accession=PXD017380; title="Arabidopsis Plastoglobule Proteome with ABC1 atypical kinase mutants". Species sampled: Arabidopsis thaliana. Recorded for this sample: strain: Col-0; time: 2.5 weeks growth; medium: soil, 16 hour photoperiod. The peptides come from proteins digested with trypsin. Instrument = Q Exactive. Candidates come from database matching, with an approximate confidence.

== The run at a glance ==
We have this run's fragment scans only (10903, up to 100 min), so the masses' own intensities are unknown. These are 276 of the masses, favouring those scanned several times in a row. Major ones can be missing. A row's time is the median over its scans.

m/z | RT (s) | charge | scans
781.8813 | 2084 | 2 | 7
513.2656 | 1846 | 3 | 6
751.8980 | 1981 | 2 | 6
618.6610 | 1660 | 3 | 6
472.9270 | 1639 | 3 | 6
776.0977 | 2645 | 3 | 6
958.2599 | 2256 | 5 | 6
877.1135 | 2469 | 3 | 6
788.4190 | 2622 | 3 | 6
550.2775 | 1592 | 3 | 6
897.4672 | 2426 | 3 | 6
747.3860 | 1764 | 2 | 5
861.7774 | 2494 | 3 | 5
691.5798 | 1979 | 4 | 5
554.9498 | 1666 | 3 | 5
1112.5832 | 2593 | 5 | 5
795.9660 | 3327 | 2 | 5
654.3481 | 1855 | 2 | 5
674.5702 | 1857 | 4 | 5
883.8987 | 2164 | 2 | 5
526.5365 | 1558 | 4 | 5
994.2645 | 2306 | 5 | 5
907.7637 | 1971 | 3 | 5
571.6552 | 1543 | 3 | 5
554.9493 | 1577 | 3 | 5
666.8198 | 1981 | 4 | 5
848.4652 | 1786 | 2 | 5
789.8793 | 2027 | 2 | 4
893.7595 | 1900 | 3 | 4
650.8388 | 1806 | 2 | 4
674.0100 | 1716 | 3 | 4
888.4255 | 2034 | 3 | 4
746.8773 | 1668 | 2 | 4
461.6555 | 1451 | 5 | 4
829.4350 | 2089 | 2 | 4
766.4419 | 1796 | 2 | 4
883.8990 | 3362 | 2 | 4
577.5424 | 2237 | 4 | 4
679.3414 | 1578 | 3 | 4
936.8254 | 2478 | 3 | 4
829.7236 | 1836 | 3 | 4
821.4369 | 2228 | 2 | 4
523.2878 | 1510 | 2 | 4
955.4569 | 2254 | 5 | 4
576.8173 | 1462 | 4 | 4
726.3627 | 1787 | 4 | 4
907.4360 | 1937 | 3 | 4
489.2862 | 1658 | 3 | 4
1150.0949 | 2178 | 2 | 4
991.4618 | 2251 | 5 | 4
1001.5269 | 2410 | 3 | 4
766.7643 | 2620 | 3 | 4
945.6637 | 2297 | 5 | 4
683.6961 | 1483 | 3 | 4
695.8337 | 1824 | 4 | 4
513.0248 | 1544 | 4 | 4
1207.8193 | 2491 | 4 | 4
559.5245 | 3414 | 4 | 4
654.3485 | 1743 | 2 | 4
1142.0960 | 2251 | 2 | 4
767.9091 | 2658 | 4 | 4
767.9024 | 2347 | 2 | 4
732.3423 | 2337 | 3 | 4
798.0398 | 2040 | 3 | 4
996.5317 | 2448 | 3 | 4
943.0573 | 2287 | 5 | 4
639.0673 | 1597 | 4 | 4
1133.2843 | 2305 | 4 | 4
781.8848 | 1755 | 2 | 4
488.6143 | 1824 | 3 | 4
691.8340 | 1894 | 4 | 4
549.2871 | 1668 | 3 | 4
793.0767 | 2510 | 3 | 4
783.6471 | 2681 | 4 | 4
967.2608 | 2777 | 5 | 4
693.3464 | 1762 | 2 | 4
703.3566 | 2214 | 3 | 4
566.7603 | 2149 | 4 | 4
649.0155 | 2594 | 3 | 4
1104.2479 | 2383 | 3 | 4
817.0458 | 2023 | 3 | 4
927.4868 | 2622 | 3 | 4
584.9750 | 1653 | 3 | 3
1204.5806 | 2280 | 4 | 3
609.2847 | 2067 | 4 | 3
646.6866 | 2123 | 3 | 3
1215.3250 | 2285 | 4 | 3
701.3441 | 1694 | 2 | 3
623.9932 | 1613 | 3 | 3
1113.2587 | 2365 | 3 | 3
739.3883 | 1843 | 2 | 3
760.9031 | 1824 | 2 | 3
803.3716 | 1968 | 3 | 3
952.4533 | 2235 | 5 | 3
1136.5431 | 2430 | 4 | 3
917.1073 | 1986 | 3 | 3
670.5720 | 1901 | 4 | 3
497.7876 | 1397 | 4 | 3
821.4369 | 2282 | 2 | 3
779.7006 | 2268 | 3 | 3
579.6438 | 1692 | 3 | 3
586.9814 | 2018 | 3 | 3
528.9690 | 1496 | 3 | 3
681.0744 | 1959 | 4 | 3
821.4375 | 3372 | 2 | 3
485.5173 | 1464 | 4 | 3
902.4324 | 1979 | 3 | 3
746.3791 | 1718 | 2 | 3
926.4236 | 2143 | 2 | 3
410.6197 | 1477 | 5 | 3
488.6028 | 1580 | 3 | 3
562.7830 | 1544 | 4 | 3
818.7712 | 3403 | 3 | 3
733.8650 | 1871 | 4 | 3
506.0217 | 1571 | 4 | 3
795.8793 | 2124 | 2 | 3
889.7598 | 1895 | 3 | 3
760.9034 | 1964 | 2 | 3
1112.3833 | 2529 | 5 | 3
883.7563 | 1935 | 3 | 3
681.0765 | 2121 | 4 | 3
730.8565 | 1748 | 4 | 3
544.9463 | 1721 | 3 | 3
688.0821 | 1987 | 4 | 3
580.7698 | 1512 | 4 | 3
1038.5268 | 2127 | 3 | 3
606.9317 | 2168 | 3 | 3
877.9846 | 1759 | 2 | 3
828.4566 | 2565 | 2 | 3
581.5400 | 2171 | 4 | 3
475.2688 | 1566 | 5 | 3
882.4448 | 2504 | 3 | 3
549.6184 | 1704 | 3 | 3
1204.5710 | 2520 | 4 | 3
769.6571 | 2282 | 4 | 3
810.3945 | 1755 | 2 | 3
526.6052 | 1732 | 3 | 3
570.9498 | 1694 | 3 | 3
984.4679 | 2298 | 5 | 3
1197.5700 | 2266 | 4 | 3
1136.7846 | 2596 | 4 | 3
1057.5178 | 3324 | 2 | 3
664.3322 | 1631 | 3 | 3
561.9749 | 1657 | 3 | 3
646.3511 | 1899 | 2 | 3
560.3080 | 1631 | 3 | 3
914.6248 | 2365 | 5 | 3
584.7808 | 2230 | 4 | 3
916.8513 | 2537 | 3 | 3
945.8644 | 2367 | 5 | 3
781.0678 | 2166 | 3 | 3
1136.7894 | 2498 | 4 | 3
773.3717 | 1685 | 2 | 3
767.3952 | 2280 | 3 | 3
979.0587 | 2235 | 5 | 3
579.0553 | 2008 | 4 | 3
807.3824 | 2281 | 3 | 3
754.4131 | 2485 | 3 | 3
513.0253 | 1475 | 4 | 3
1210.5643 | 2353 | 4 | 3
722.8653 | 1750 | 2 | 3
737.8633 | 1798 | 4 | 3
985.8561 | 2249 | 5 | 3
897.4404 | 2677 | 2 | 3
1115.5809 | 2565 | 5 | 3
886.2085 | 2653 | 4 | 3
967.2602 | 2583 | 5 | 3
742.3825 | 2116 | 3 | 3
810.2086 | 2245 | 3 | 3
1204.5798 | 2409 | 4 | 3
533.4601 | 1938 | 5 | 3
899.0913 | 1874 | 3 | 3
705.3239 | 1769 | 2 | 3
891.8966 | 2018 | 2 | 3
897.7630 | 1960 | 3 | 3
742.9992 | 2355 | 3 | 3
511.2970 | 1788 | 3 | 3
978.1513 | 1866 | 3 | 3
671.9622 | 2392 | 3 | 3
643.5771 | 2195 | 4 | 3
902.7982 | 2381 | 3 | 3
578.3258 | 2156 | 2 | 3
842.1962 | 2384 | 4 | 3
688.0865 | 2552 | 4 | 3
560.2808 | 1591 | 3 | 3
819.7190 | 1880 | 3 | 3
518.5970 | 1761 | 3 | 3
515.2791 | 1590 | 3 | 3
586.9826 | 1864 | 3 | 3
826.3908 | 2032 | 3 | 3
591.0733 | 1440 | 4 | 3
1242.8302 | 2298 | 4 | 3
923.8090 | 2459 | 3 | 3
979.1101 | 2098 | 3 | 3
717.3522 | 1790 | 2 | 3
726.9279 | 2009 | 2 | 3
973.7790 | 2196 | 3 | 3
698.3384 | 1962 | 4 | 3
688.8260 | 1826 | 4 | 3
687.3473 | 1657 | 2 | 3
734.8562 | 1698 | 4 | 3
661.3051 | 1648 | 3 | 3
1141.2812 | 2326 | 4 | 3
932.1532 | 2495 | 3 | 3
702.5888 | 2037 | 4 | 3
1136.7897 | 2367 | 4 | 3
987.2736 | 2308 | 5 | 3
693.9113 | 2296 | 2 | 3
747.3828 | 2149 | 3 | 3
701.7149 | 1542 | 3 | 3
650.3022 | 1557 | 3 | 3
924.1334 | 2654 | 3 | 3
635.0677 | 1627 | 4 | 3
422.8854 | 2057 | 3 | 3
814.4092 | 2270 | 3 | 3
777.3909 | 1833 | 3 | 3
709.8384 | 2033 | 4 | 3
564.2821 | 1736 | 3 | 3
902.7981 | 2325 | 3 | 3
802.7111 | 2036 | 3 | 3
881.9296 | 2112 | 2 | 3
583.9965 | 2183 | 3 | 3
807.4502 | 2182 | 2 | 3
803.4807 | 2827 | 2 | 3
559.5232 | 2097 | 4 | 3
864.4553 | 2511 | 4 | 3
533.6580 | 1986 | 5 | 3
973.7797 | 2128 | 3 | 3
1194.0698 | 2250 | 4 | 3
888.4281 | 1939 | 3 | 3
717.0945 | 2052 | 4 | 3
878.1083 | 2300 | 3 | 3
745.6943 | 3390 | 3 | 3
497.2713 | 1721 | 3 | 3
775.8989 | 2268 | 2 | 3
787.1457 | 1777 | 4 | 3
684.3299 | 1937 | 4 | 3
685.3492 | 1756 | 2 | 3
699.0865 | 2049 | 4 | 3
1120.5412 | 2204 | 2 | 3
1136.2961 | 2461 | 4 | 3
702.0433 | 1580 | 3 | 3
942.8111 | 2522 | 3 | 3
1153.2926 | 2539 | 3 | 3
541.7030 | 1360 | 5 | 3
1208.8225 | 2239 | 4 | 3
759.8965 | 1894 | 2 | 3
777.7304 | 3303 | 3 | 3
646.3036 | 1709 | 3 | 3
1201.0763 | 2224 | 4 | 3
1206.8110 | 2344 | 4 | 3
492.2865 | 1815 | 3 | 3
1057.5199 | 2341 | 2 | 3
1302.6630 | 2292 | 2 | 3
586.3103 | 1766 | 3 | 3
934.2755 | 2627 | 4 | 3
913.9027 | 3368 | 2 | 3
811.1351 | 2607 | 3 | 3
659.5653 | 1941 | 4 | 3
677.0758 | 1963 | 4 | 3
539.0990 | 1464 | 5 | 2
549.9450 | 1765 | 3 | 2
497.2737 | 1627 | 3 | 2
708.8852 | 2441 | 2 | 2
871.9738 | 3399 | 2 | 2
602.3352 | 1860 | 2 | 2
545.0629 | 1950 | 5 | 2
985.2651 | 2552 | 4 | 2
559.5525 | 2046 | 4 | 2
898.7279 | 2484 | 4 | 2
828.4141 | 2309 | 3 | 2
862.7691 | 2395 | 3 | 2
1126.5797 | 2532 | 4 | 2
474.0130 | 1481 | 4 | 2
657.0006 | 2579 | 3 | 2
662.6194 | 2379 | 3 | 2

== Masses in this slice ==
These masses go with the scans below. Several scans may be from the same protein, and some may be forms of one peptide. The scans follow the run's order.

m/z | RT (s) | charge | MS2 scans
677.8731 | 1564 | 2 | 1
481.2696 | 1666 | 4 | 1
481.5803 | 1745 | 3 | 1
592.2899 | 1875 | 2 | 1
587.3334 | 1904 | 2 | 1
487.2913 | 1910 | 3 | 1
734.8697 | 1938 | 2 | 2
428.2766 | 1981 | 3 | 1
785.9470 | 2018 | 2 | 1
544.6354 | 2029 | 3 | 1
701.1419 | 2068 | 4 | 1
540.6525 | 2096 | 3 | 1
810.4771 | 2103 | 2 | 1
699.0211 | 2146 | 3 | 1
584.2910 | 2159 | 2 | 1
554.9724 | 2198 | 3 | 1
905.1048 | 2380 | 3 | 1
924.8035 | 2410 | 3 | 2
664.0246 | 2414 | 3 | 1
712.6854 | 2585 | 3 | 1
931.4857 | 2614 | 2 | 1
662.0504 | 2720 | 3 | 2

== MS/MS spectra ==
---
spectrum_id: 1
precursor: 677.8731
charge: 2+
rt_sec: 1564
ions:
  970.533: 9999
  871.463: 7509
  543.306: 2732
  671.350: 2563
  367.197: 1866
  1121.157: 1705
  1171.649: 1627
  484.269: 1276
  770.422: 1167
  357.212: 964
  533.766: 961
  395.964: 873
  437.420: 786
Rank 1: SPTVVTVQPSSPR, probability 90%
Protein: hypothetical protein (AT9943_LOCUS960, A0A7G2DQ29)
Peak identities: {"b(4)-H2O": 367.20, "b(5)": 484.27, "y(6)": 671.35, "y(7)": 770.42, "y(8)": 871.46, "y(9)": 970.53}

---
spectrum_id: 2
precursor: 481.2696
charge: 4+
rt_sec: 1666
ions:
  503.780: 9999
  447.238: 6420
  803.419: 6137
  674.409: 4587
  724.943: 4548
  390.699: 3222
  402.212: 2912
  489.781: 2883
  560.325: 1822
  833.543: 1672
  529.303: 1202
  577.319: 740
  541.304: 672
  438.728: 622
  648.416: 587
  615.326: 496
Rank 1: RRTDHNLLIPESELTK, probability 90%
Protein: Octanoyltransferase LIP2, mitochondrial (LIP2, Q9SXP7)
Peak identities: {"b(6)++": 390.70, "y(7)++": 402.21, "b(7)-NH3++": 438.73, "b(7)++": 447.24, "b(8)++": 503.78, "b(9)++": 560.33, "y(5)": 577.32, "y(7)": 803.42}

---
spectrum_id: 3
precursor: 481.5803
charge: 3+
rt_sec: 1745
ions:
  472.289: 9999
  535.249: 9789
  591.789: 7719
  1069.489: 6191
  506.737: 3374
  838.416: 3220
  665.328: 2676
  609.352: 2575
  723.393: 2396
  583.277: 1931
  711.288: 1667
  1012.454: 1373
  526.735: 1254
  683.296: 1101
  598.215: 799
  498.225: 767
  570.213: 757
Rank 1: IFIGHWPIDC[+57.0215]GK, probability 90%
Protein: hypothetical protein (AT9943_LOCUS2694, A0A7G2DZG5)
Peak identities: {"y(8)-NH3++": 498.23, "y(8)++": 506.74, "y(9)-NH3++": 526.74, "y(9)++": 535.25, "y(10)-NH3++": 583.28, "y(10)++": 591.79, "y(11)++": 665.33, "y(9)": 1069.49}

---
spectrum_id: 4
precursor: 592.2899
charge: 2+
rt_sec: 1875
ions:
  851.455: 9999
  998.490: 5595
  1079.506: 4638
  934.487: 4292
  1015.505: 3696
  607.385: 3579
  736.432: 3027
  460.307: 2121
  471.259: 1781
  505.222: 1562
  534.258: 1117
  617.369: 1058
Rank 1: NAM[+15.9949]DEFLISK, probability 99%
Protein: At5g45170 (At5g45170, Q6NMA9)
Peak identities: {"y(5)": 607.39, "y(6)": 736.43, "y(7)": 851.46, "y(8)-CH4SO": 934.49, "y(8)": 998.49}

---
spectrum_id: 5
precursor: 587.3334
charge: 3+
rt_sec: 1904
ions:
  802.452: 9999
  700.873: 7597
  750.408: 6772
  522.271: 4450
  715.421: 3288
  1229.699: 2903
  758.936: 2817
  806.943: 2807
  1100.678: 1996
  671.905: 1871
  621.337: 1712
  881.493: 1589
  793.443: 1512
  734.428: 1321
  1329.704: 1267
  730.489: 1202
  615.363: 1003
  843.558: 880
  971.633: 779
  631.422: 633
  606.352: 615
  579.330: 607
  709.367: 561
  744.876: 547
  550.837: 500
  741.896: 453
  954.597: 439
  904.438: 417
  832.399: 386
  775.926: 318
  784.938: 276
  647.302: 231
Rank 1: GVSSSLEEQLVKEVKK, probability 99%
Protein: At5g45170 (At5g45170, Q6NMA9)
Peak identities: {"y(9)++": 550.84, "y(10)-H2O++": 606.35, "y(10)++": 615.36, "y(5)": 631.42, "y(11)++": 671.91, "y(12)++": 715.42, "y(6)": 730.49, "y(13)++": 758.94, "y(14)-H2O++": 793.44, "y(14)++": 802.45, "y(7)": 843.56, "y(8)-NH3": 954.60, "y(8)": 971.63, "y(9)": 1100.68, "y(10)": 1229.70}

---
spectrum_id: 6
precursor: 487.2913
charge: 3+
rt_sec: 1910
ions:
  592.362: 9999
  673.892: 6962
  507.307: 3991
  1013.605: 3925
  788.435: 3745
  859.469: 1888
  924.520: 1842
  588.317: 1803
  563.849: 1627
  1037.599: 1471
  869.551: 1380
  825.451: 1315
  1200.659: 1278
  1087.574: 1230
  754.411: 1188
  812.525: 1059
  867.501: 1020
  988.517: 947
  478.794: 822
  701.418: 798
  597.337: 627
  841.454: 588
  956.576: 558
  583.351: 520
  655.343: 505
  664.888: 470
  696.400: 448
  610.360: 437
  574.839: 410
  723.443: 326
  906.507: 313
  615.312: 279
Rank 1: IYGLGSGPKVEVLK, probability 99%
Protein: Ribosomal RNA small subunit methyltransferase G (At2g45990, A0A178W200)
Peak identities: {"y(9)++": 478.79, "y(10)++": 507.31, "y(11)++": 563.85, "y(12)-H2O++": 583.35, "y(12)++": 592.36, "y(13)-H2O++": 664.89, "y(13)++": 673.89, "y(7)": 812.53, "y(8)": 869.55, "y(9)": 956.58, "y(10)": 1013.61, "b(12)": 1200.66}

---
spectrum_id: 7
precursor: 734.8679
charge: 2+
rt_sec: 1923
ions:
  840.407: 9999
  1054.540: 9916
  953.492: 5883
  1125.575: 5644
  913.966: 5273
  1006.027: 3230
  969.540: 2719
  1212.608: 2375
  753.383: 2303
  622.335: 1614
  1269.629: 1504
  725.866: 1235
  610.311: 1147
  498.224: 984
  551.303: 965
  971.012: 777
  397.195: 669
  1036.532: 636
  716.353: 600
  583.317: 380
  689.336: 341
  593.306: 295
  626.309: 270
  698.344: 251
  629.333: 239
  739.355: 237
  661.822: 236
Rank 1: AGAGSATLSMAYAAAR, probability 99%
Protein: Malate dehydrogenase, chloroplastic (At3g47520, Q9SN86)
Peak identities: {"y(5)": 551.30, "y(6)": 622.34, "y(13)-H2O++": 626.31, "b(8)": 629.33, "b(9)-H2O": 698.34, "b(9)": 716.35, "precursor-H2O++": 725.87, "y(7)": 753.38, "y(8)": 840.41, "y(9)": 953.49, "y(10)-H2O": 1036.53, "y(10)": 1054.54, "y(11)": 1125.58, "y(12)": 1212.61, "y(13)": 1269.63}

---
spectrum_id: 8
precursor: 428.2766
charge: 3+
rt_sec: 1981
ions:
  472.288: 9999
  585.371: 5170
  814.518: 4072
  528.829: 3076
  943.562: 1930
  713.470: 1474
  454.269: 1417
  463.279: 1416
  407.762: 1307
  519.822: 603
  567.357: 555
Rank 1: LLLETKIPSIR, probability 99%
Protein: Ribosomal RNA small subunit methyltransferase G (At2g45990, A0A178W200)
Peak identities: {"y(7)++": 407.76, "y(8)-H2O++": 463.28, "y(4)": 472.29, "y(9)-H2O++": 519.82, "y(9)++": 528.83, "y(5)-H2O": 567.36, "y(5)": 585.37, "y(6)": 713.47, "y(7)": 814.52, "y(8)": 943.56}

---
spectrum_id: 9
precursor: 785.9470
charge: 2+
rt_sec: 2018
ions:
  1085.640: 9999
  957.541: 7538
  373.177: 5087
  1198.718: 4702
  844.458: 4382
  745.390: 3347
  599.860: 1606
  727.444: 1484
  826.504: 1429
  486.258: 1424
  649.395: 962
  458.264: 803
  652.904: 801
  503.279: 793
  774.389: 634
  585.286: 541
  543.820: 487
Rank 1: SGEVIKIVNQELGGK, probability 99%
Protein: Lactoylglutathione lyase GLX1 (GLX1, O65398)
Peak identities: {"b(4)": 373.18, "a(5)": 458.26, "b(5)": 486.26, "y(5)": 503.28, "y(11)++": 599.86, "y(12)++": 649.40, "b(7)": 727.44, "y(7)": 745.39, "b(8)": 826.50, "y(8)": 844.46, "y(9)": 957.54, "y(10)": 1085.64, "y(11)": 1198.72}

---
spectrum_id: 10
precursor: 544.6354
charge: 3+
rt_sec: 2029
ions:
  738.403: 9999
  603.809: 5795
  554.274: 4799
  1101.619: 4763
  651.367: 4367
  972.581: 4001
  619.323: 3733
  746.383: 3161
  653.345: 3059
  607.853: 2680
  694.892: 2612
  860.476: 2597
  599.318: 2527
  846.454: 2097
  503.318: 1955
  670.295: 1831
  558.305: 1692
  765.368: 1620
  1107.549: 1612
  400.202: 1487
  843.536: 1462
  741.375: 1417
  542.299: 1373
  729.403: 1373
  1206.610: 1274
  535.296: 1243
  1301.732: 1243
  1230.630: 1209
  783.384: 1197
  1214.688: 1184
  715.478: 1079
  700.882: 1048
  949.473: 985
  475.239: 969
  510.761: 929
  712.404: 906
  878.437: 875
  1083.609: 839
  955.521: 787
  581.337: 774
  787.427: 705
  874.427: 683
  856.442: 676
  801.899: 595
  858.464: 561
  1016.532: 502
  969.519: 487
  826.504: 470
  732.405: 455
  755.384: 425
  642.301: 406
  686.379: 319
Compared with scan 5, the neutral mass is about 128.09 Da lighter. Moved by the same mass: that scan's y(5) to 503.32 (y(4) here), y(7) to 715.48 (y(6) here), y(8) to 843.54 (y(7) here), y(9) to 972.58 (y(8) here), y(10) to 1101.62 (y(9) here).
Rank 1: GVSSSLEEQLVKEVK, probability 99%
Protein: At5g45170 (At5g45170, Q6NMA9)
Peak identities: {"y(4)": 503.32, "y(9)-H2O++": 542.30, "y(10)++": 607.85, "b(7)-H2O": 642.30, "y(11)++": 651.37, "y(12)-NH3++": 686.38, "y(12)++": 694.89, "y(6)": 715.48, "y(13)-H2O++": 729.40, "y(13)++": 738.40, "y(7)-NH3": 826.50, "y(7)": 843.54, "y(8)": 972.58, "y(9)-H2O": 1083.61, "y(9)": 1101.62, "y(10)": 1214.69, "y(11)": 1301.73}

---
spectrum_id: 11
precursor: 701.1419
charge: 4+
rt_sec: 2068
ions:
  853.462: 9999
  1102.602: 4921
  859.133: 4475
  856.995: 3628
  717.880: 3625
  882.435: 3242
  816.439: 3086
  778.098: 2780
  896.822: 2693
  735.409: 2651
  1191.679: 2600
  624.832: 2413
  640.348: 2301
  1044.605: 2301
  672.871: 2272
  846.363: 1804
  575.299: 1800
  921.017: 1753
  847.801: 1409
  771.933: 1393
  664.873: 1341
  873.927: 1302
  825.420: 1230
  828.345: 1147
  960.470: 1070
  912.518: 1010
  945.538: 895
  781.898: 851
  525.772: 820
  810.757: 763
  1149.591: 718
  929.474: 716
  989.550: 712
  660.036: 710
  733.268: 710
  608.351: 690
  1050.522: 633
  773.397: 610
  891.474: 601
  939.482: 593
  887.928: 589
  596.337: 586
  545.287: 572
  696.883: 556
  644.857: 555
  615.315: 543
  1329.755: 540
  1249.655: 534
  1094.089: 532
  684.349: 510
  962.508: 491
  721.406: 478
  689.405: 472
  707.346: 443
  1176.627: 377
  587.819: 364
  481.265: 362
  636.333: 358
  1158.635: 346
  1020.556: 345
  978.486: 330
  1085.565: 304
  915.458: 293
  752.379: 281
Rank 1: LLQDKPEHQGLTLHFVEDRLATLK, probability 99%
Protein: Ribosomal RNA small subunit methyltransferase G (At2g45990, A0A178W200)
Peak identities: {"b(8)++": 481.27, "b(9)++": 545.29, "y(10)-NH3++": 587.82, "y(10)++": 596.34, "y(17)+++": 660.04, "y(11)++": 664.87, "y(23)++++": 672.87, "precursor-NH3++++": 696.88, "y(12)++": 721.41, "y(19)+++": 735.41, "y(13)++": 771.93, "y(20)+++": 778.10, "y(21)+++": 816.44, "y(15)++": 857.00, "y(22)+++": 859.13, "y(23)+++": 896.82, "y(16)-NH3++": 912.52, "y(16)++": 921.02, "y(8)": 945.54, "y(17)++": 989.55, "y(9)": 1044.61, "y(19)-NH3++": 1094.09, "y(19)++": 1102.60, "b(20)-H2O++": 1176.63, "y(10)": 1191.68}

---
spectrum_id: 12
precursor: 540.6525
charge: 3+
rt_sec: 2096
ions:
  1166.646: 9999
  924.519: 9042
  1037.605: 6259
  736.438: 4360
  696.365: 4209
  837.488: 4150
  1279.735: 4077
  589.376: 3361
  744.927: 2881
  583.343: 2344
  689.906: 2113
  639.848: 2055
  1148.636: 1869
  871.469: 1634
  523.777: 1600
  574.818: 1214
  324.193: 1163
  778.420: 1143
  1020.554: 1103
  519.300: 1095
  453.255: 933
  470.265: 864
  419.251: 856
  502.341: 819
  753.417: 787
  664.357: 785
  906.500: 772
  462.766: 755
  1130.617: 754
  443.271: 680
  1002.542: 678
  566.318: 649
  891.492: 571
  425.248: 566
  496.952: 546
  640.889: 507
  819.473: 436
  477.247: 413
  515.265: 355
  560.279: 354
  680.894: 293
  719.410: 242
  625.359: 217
Rank 1: IQVIELSTFSNKLK, probability 99%
Protein: Ribosomal RNA small subunit methyltransferase G (At2g45990, A0A178W200)
Peak identities: {"b(3)-NH3": 324.19, "y(7)++": 419.25, "y(8)++": 462.77, "int QVIE": 470.27, "int FSNK": 477.25, "y(4)": 502.34, "y(9)++": 519.30, "b(5)-NH3": 566.32, "y(10)-H2O++": 574.82, "b(5)": 583.34, "y(5)": 589.38, "y(12)-H2O++": 680.89, "y(12)++": 689.91, "y(6)-NH3": 719.41, "y(6)": 736.44, "y(13)-H2O++": 744.93, "y(7)-H2O": 819.47, "y(7)": 837.49, "y(8)-H2O": 906.50, "y(8)": 924.52, "y(9)": 1037.61, "y(10)-H2O": 1148.64, "y(10)": 1166.65, "y(11)": 1279.74}

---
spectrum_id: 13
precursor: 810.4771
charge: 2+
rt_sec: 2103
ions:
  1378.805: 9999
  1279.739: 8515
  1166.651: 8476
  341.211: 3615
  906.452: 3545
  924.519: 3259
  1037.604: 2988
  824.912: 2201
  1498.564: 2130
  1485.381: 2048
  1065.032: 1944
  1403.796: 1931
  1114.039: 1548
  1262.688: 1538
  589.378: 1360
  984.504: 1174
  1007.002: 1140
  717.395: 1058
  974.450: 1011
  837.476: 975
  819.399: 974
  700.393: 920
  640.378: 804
The same neutral mass as scan 12, in a different charge state and at about the same time. Shared peaks include scan 12's y(5), y(7), y(8), y(9), y(10) and y(11).
Rank 1: IQVIELSTFSNKLK, probability 99%
Protein: Ribosomal RNA small subunit methyltransferase G (At2g45990, A0A178W200)
Peak identities: {"y(5)": 589.38, "y(11)++": 640.38, "y(7)": 837.48, "y(8)": 924.52, "y(9)": 1037.60, "y(10)": 1166.65, "y(11)-NH3": 1262.69, "y(11)": 1279.74, "y(12)": 1378.81}

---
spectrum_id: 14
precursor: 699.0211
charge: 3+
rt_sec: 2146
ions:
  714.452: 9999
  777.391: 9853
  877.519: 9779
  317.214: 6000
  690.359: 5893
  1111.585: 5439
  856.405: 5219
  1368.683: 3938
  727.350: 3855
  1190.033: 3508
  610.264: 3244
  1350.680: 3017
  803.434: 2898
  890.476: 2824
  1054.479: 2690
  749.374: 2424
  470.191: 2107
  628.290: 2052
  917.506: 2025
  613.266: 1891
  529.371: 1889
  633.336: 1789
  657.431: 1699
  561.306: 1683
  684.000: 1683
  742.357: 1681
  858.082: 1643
Rank 1: VIGDNEVEQSM[+15.9949]YGQLVLGK, probability 99%
Protein: At5g45170 (At5g45170, Q6NMA9)
Peak identities: {"y(5)": 529.37, "b(6)": 628.29, "y(6)": 657.43, "y(7)": 714.45, "b(8)": 856.41, "y(8)": 877.52, "b(10)-NH3": 1054.48, "y(10)": 1111.59, "y(12)-H2O": 1350.68, "y(12)": 1368.68}

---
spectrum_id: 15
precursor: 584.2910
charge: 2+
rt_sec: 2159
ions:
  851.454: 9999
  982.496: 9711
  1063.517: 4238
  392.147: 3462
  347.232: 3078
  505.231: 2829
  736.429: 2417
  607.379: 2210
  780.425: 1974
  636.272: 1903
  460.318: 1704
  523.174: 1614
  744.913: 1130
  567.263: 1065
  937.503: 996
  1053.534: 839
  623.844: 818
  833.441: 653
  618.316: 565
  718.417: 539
Against scan 4, the neutral mass is about 16.00 Da lighter. Recurring here: that scan's y(5), y(6) and y(7). Moved by the same mass: scan 4's y(8) to 982.50.
Rank 1: NAMDEFLISK, probability 99%
Protein: At5g45170 (At5g45170, Q6NMA9)
Peak identities: {"y(3)": 347.23, "int DEF": 392.15, "y(4)": 460.32, "int DEFL": 505.23, "y(5)": 607.38, "y(6)-H2O": 718.42, "y(6)": 736.43, "y(7)-H2O": 833.44, "y(7)": 851.45, "y(8)": 982.50, "y(9)": 1053.53}

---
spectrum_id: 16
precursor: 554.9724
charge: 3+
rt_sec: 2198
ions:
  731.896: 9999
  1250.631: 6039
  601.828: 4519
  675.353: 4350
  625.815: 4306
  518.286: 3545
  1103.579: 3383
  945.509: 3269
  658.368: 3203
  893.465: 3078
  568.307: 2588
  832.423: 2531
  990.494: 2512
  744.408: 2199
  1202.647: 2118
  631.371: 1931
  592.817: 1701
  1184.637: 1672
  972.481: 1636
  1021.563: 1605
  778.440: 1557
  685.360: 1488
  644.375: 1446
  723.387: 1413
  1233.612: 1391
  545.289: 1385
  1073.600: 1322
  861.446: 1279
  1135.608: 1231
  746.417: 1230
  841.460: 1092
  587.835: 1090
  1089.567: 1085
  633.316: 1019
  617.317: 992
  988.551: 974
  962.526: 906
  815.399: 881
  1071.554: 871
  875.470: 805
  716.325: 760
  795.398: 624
Rank 1: TVLVDNKDFLKELE, probability 99%
Protein: Lactoylglutathione lyase GLX1 (GLX1, O65398)
Peak identities: {"y(4)": 518.29, "y(9)++": 568.31, "y(10)++": 625.82, "y(5)": 631.37, "y(11)++": 675.35, "y(12)-NH3++": 723.39, "y(12)++": 731.90, "y(6)": 778.44, "y(7)": 893.47, "y(8)": 1021.56, "y(9)": 1135.61, "y(10)-NH3": 1233.61, "y(10)": 1250.63}

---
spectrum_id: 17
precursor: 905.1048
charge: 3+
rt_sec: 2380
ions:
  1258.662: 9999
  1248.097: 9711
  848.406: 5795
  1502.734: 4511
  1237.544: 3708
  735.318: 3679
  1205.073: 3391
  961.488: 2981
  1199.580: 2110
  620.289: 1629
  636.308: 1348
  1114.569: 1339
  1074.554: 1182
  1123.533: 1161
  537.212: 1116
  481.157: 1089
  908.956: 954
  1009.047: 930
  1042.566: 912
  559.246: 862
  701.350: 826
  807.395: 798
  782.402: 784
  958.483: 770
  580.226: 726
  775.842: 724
Rank 1: AFSYDDVVWKEDPSLILDTQDKE, probability 90%
Protein: Octanoyltransferase LIP2, mitochondrial (LIP2, Q9SXP7)
Peak identities: {"int SYDD": 481.16, "y(5)": 620.29, "y(6)": 735.32, "y(14)-NH3++": 807.40, "y(7)": 848.41, "y(15)++": 908.96, "y(16)++": 958.48, "y(8)": 961.49, "y(9)": 1074.55, "y(21)++": 1248.10, "y(11)": 1258.66, "y(13)": 1502.73}

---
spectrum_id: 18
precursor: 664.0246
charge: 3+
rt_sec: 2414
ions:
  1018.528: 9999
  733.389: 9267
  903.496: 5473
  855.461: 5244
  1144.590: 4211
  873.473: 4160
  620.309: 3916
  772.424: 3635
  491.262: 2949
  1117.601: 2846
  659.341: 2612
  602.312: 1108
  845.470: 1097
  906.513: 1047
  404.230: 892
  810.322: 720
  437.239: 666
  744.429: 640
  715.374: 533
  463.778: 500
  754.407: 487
Rank 1: KSSVAEGLTVDGILESWAK, probability 99%
Protein: Ribosomal RNA small subunit methyltransferase G (At2g45990, A0A178W200)
Peak identities: {"y(3)": 404.23, "b(9)++": 437.24, "y(4)": 491.26, "b(6)": 602.31, "y(5)": 620.31, "b(7)": 659.34, "y(6)-H2O": 715.37, "y(6)": 733.39, "a(8)": 744.43, "b(8)-H2O": 754.41, "b(8)": 772.42, "b(9)-H2O": 855.46, "b(9)": 873.47, "y(8)": 903.50, "y(9)": 1018.53, "y(10)": 1117.60, "b(12)": 1144.59}

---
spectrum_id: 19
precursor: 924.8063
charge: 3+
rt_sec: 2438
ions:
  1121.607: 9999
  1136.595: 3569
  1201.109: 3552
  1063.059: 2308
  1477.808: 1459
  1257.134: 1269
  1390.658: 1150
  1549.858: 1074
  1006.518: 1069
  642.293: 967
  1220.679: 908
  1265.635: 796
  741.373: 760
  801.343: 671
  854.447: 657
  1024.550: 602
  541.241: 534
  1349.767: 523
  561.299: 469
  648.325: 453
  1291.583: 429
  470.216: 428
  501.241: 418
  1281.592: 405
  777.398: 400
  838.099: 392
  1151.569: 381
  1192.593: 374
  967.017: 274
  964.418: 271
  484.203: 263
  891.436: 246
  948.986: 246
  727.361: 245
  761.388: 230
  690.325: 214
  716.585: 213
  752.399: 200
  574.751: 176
Rank 1: SGVQEFIDNAYAEKVPVAIVTAYC[+57.0215]K, probability 99%
Protein: At5g45170 (At5g45170, Q6NMA9)
Peak identities: {"y(3)": 470.22, "b(5)-NH3": 484.20, "y(4)": 541.24, "y(10)++": 561.30, "y(5)": 642.29, "y(6)": 741.37, "b(7)": 761.39, "y(7)": 854.45, "y(17)++": 948.99, "y(18)++": 1006.52, "y(9)": 1024.55, "y(19)++": 1063.06, "y(10)": 1121.61, "y(20)++": 1136.60, "y(21)-NH3++": 1192.59, "y(21)++": 1201.11, "y(11)": 1220.68, "y(13)": 1477.81}

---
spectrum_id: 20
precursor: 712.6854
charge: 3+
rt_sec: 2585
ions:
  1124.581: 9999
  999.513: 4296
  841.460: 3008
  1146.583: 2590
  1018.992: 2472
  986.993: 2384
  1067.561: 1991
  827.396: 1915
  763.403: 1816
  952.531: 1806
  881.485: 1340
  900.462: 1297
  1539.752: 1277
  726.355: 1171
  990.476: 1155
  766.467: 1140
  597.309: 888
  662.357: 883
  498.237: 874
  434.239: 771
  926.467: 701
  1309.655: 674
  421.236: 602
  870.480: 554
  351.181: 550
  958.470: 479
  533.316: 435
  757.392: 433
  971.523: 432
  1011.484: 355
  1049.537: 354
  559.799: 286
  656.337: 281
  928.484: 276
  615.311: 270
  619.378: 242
Rank 1: VGDLDRTIEFYTEVFGM[+15.9949]K, probability 99%
Protein: Lactoylglutathione lyase GLX1 (GLX1, O65398)
Peak identities: {"y(4)": 498.24, "y(5)": 597.31, "b(6)": 656.34, "y(6)-CH4SO": 662.36, "y(6)": 726.36, "b(7)": 757.39, "y(7)-CH4SO": 763.40, "y(7)": 827.40, "b(8)": 870.48, "y(8)-CH4SO": 926.47, "a(9)": 971.52, "y(17)-CH4SO++": 986.99, "y(8)": 990.48, "b(9)": 999.51, "y(17)++": 1018.99, "b(10)": 1146.58, "b(11)": 1309.66, "b(13)": 1539.75}

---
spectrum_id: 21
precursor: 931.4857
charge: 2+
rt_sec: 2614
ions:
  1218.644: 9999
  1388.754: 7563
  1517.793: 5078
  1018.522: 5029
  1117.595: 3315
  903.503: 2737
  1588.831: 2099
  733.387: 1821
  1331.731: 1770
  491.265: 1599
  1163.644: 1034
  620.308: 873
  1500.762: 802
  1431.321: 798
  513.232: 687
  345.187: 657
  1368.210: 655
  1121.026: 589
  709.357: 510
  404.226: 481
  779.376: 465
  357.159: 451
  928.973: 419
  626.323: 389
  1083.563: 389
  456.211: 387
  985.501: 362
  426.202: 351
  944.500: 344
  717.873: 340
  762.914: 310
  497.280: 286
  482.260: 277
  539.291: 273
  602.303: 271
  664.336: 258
Relative to scan 18, this peptide measures about 128.10 Da lighter. Shared peaks include that scan's y(4), y(5), y(6), y(8), y(9) and y(10).
Rank 1: SSVAEGLTVDGILESWAK, probability 99%
Protein: Ribosomal RNA small subunit methyltransferase G (At2g45990, A0A178W200)
Peak identities: {"b(5)-H2O": 456.21, "y(4)": 491.27, "b(6)-H2O": 513.23, "y(5)-H2O": 602.30, "y(5)": 620.31, "b(7)-H2O": 626.32, "y(6)": 733.39, "y(8)": 903.50, "y(9)": 1018.52, "y(10)": 1117.60, "y(11)": 1218.64, "y(12)": 1331.73, "y(13)": 1388.75, "y(14)-NH3": 1500.76, "y(14)": 1517.79, "y(15)": 1588.83}

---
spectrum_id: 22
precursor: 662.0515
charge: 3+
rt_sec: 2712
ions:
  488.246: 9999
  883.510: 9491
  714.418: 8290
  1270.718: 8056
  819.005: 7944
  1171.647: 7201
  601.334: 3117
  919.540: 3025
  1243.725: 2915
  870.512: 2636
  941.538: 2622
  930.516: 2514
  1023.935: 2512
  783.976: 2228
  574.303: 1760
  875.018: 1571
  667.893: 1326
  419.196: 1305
Rank 1: FAEALLREIAGVIIPSER, probability 99%
Protein: Ribosomal RNA small subunit methyltransferase G (At2g45990, A0A178W200)
Peak identities: {"b(4)": 419.20, "y(4)": 488.25, "y(5)": 601.33, "y(6)": 714.42, "y(15)++": 819.01, "y(8)": 870.51, "y(16)++": 883.51, "b(8)": 930.52, "y(9)": 941.54, "b(11)": 1171.65, "b(12)": 1270.72}

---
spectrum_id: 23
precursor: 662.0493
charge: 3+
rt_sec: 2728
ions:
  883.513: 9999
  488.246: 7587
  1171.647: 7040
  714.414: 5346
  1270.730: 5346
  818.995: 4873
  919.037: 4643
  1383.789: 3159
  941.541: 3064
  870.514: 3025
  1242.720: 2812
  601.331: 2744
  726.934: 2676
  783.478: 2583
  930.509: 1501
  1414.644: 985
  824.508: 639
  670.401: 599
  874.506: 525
The same precursor as scan 22 and at about the same time. The peaks in common include that scan's b(12), y(4), y(5), y(6), y(8), y(9), y(15)++ and y(16)++.
Rank 1: FAEALLREIAGVIIPSER, probability 99%
Protein: Ribosomal RNA small subunit methyltransferase G (At2g45990, A0A178W200)
Peak identities: {"y(4)": 488.25, "y(5)": 601.33, "y(12)++": 670.40, "y(6)": 714.41, "y(13)++": 726.93, "y(14)++": 783.48, "y(15)++": 819.00, "y(8)": 870.51, "y(16)-H2O++": 874.51, "y(16)++": 883.51, "y(17)++": 919.04, "b(8)": 930.51, "y(9)": 941.54, "b(11)": 1171.65, "a(12)": 1242.72, "b(12)": 1270.73, "b(13)": 1383.79}

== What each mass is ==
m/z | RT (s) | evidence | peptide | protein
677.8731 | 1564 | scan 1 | SPTVVTVQPSSPR | hypothetical protein (A0A7G2DQ29)
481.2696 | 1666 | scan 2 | RRTDHNLLIPESELTK | LIP2
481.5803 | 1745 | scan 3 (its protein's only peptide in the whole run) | IFIGHWPIDC[+57.0215]GK | hypothetical protein (A0A7G2DZG5) (rests on one peptide)
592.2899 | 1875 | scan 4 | NAM[+15.9949]DEFLISK | At5g45170 (Q6NMA9)
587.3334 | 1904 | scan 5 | GVSSSLEEQLVKEVKK | At5g45170 (Q6NMA9)
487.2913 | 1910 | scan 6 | IYGLGSGPKVEVLK | Ribosomal RNA small subunit methyltransferase G (A0A178W200)
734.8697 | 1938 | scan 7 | AGAGSATLSMAYAAAR | At3g47520
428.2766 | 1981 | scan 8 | LLLETKIPSIR | Ribosomal RNA small subunit methyltransferase G (A0A178W200)
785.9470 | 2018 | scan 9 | SGEVIKIVNQELGGK | GLX1
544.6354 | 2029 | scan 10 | GVSSSLEEQLVKEVK | At5g45170 (Q6NMA9)
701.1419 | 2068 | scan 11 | LLQDKPEHQGLTLHFVEDRLATLK | Ribosomal RNA small subunit methyltransferase G (A0A178W200)
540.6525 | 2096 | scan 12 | IQVIELSTFSNKLK | Ribosomal RNA small subunit methyltransferase G (A0A178W200)
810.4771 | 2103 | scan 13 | IQVIELSTFSNKLK | Ribosomal RNA small subunit methyltransferase G (A0A178W200)
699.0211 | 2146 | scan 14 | VIGDNEVEQSM[+15.9949]YGQLVLGK | At5g45170 (Q6NMA9)
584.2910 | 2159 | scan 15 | NAMDEFLISK | At5g45170 (Q6NMA9)
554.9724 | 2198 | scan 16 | TVLVDNKDFLKELE | GLX1
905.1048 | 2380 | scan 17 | AFSYDDVVWKEDPSLILDTQDKE | LIP2
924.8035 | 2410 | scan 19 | SGVQEFIDNAYAEKVPVAIVTAYC[+57.0215]K | At5g45170 (Q6NMA9)
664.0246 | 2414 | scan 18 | KSSVAEGLTVDGILESWAK | Ribosomal RNA small subunit methyltransferase G (A0A178W200)
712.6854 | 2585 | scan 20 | VGDLDRTIEFYTEVFGM[+15.9949]K | GLX1
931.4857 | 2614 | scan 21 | SSVAEGLTVDGILESWAK | Ribosomal RNA small subunit methyltransferase G (A0A178W200)
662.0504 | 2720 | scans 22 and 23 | FAEALLREIAGVIIPSER | Ribosomal RNA small subunit methyltransferase G (A0A178W200)

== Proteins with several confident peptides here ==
- Scans 2 and 17: 2 peptides of Octanoyltransferase LIP2, mitochondrial (LIP2, Q9SXP7). These scans cover residues 54-69 and 213-235 of its 235 residues.
- Scans 4, 5, 10, 14, 15 and 19: 5 peptides of At5g45170 (At5g45170, Q6NMA9). These scans cover residues 165-174, 180-204 and 227-261 of its 372 residues.
- Scans 6, 8, 11, 12, 13, 18, 21, 22 and 23: 7 peptides of Ribosomal RNA small subunit methyltransferase G (At2g45990, A0A178W200). These scans cover residues 70-99, 165-220 and 255-268 of its 268 residues.
- Scans 9, 16 and 20: 3 peptides of Lactoylglutathione lyase GLX1 (GLX1, O65398). These scans cover residues 25-42, 230-244 and 270-283 of its 283 residues.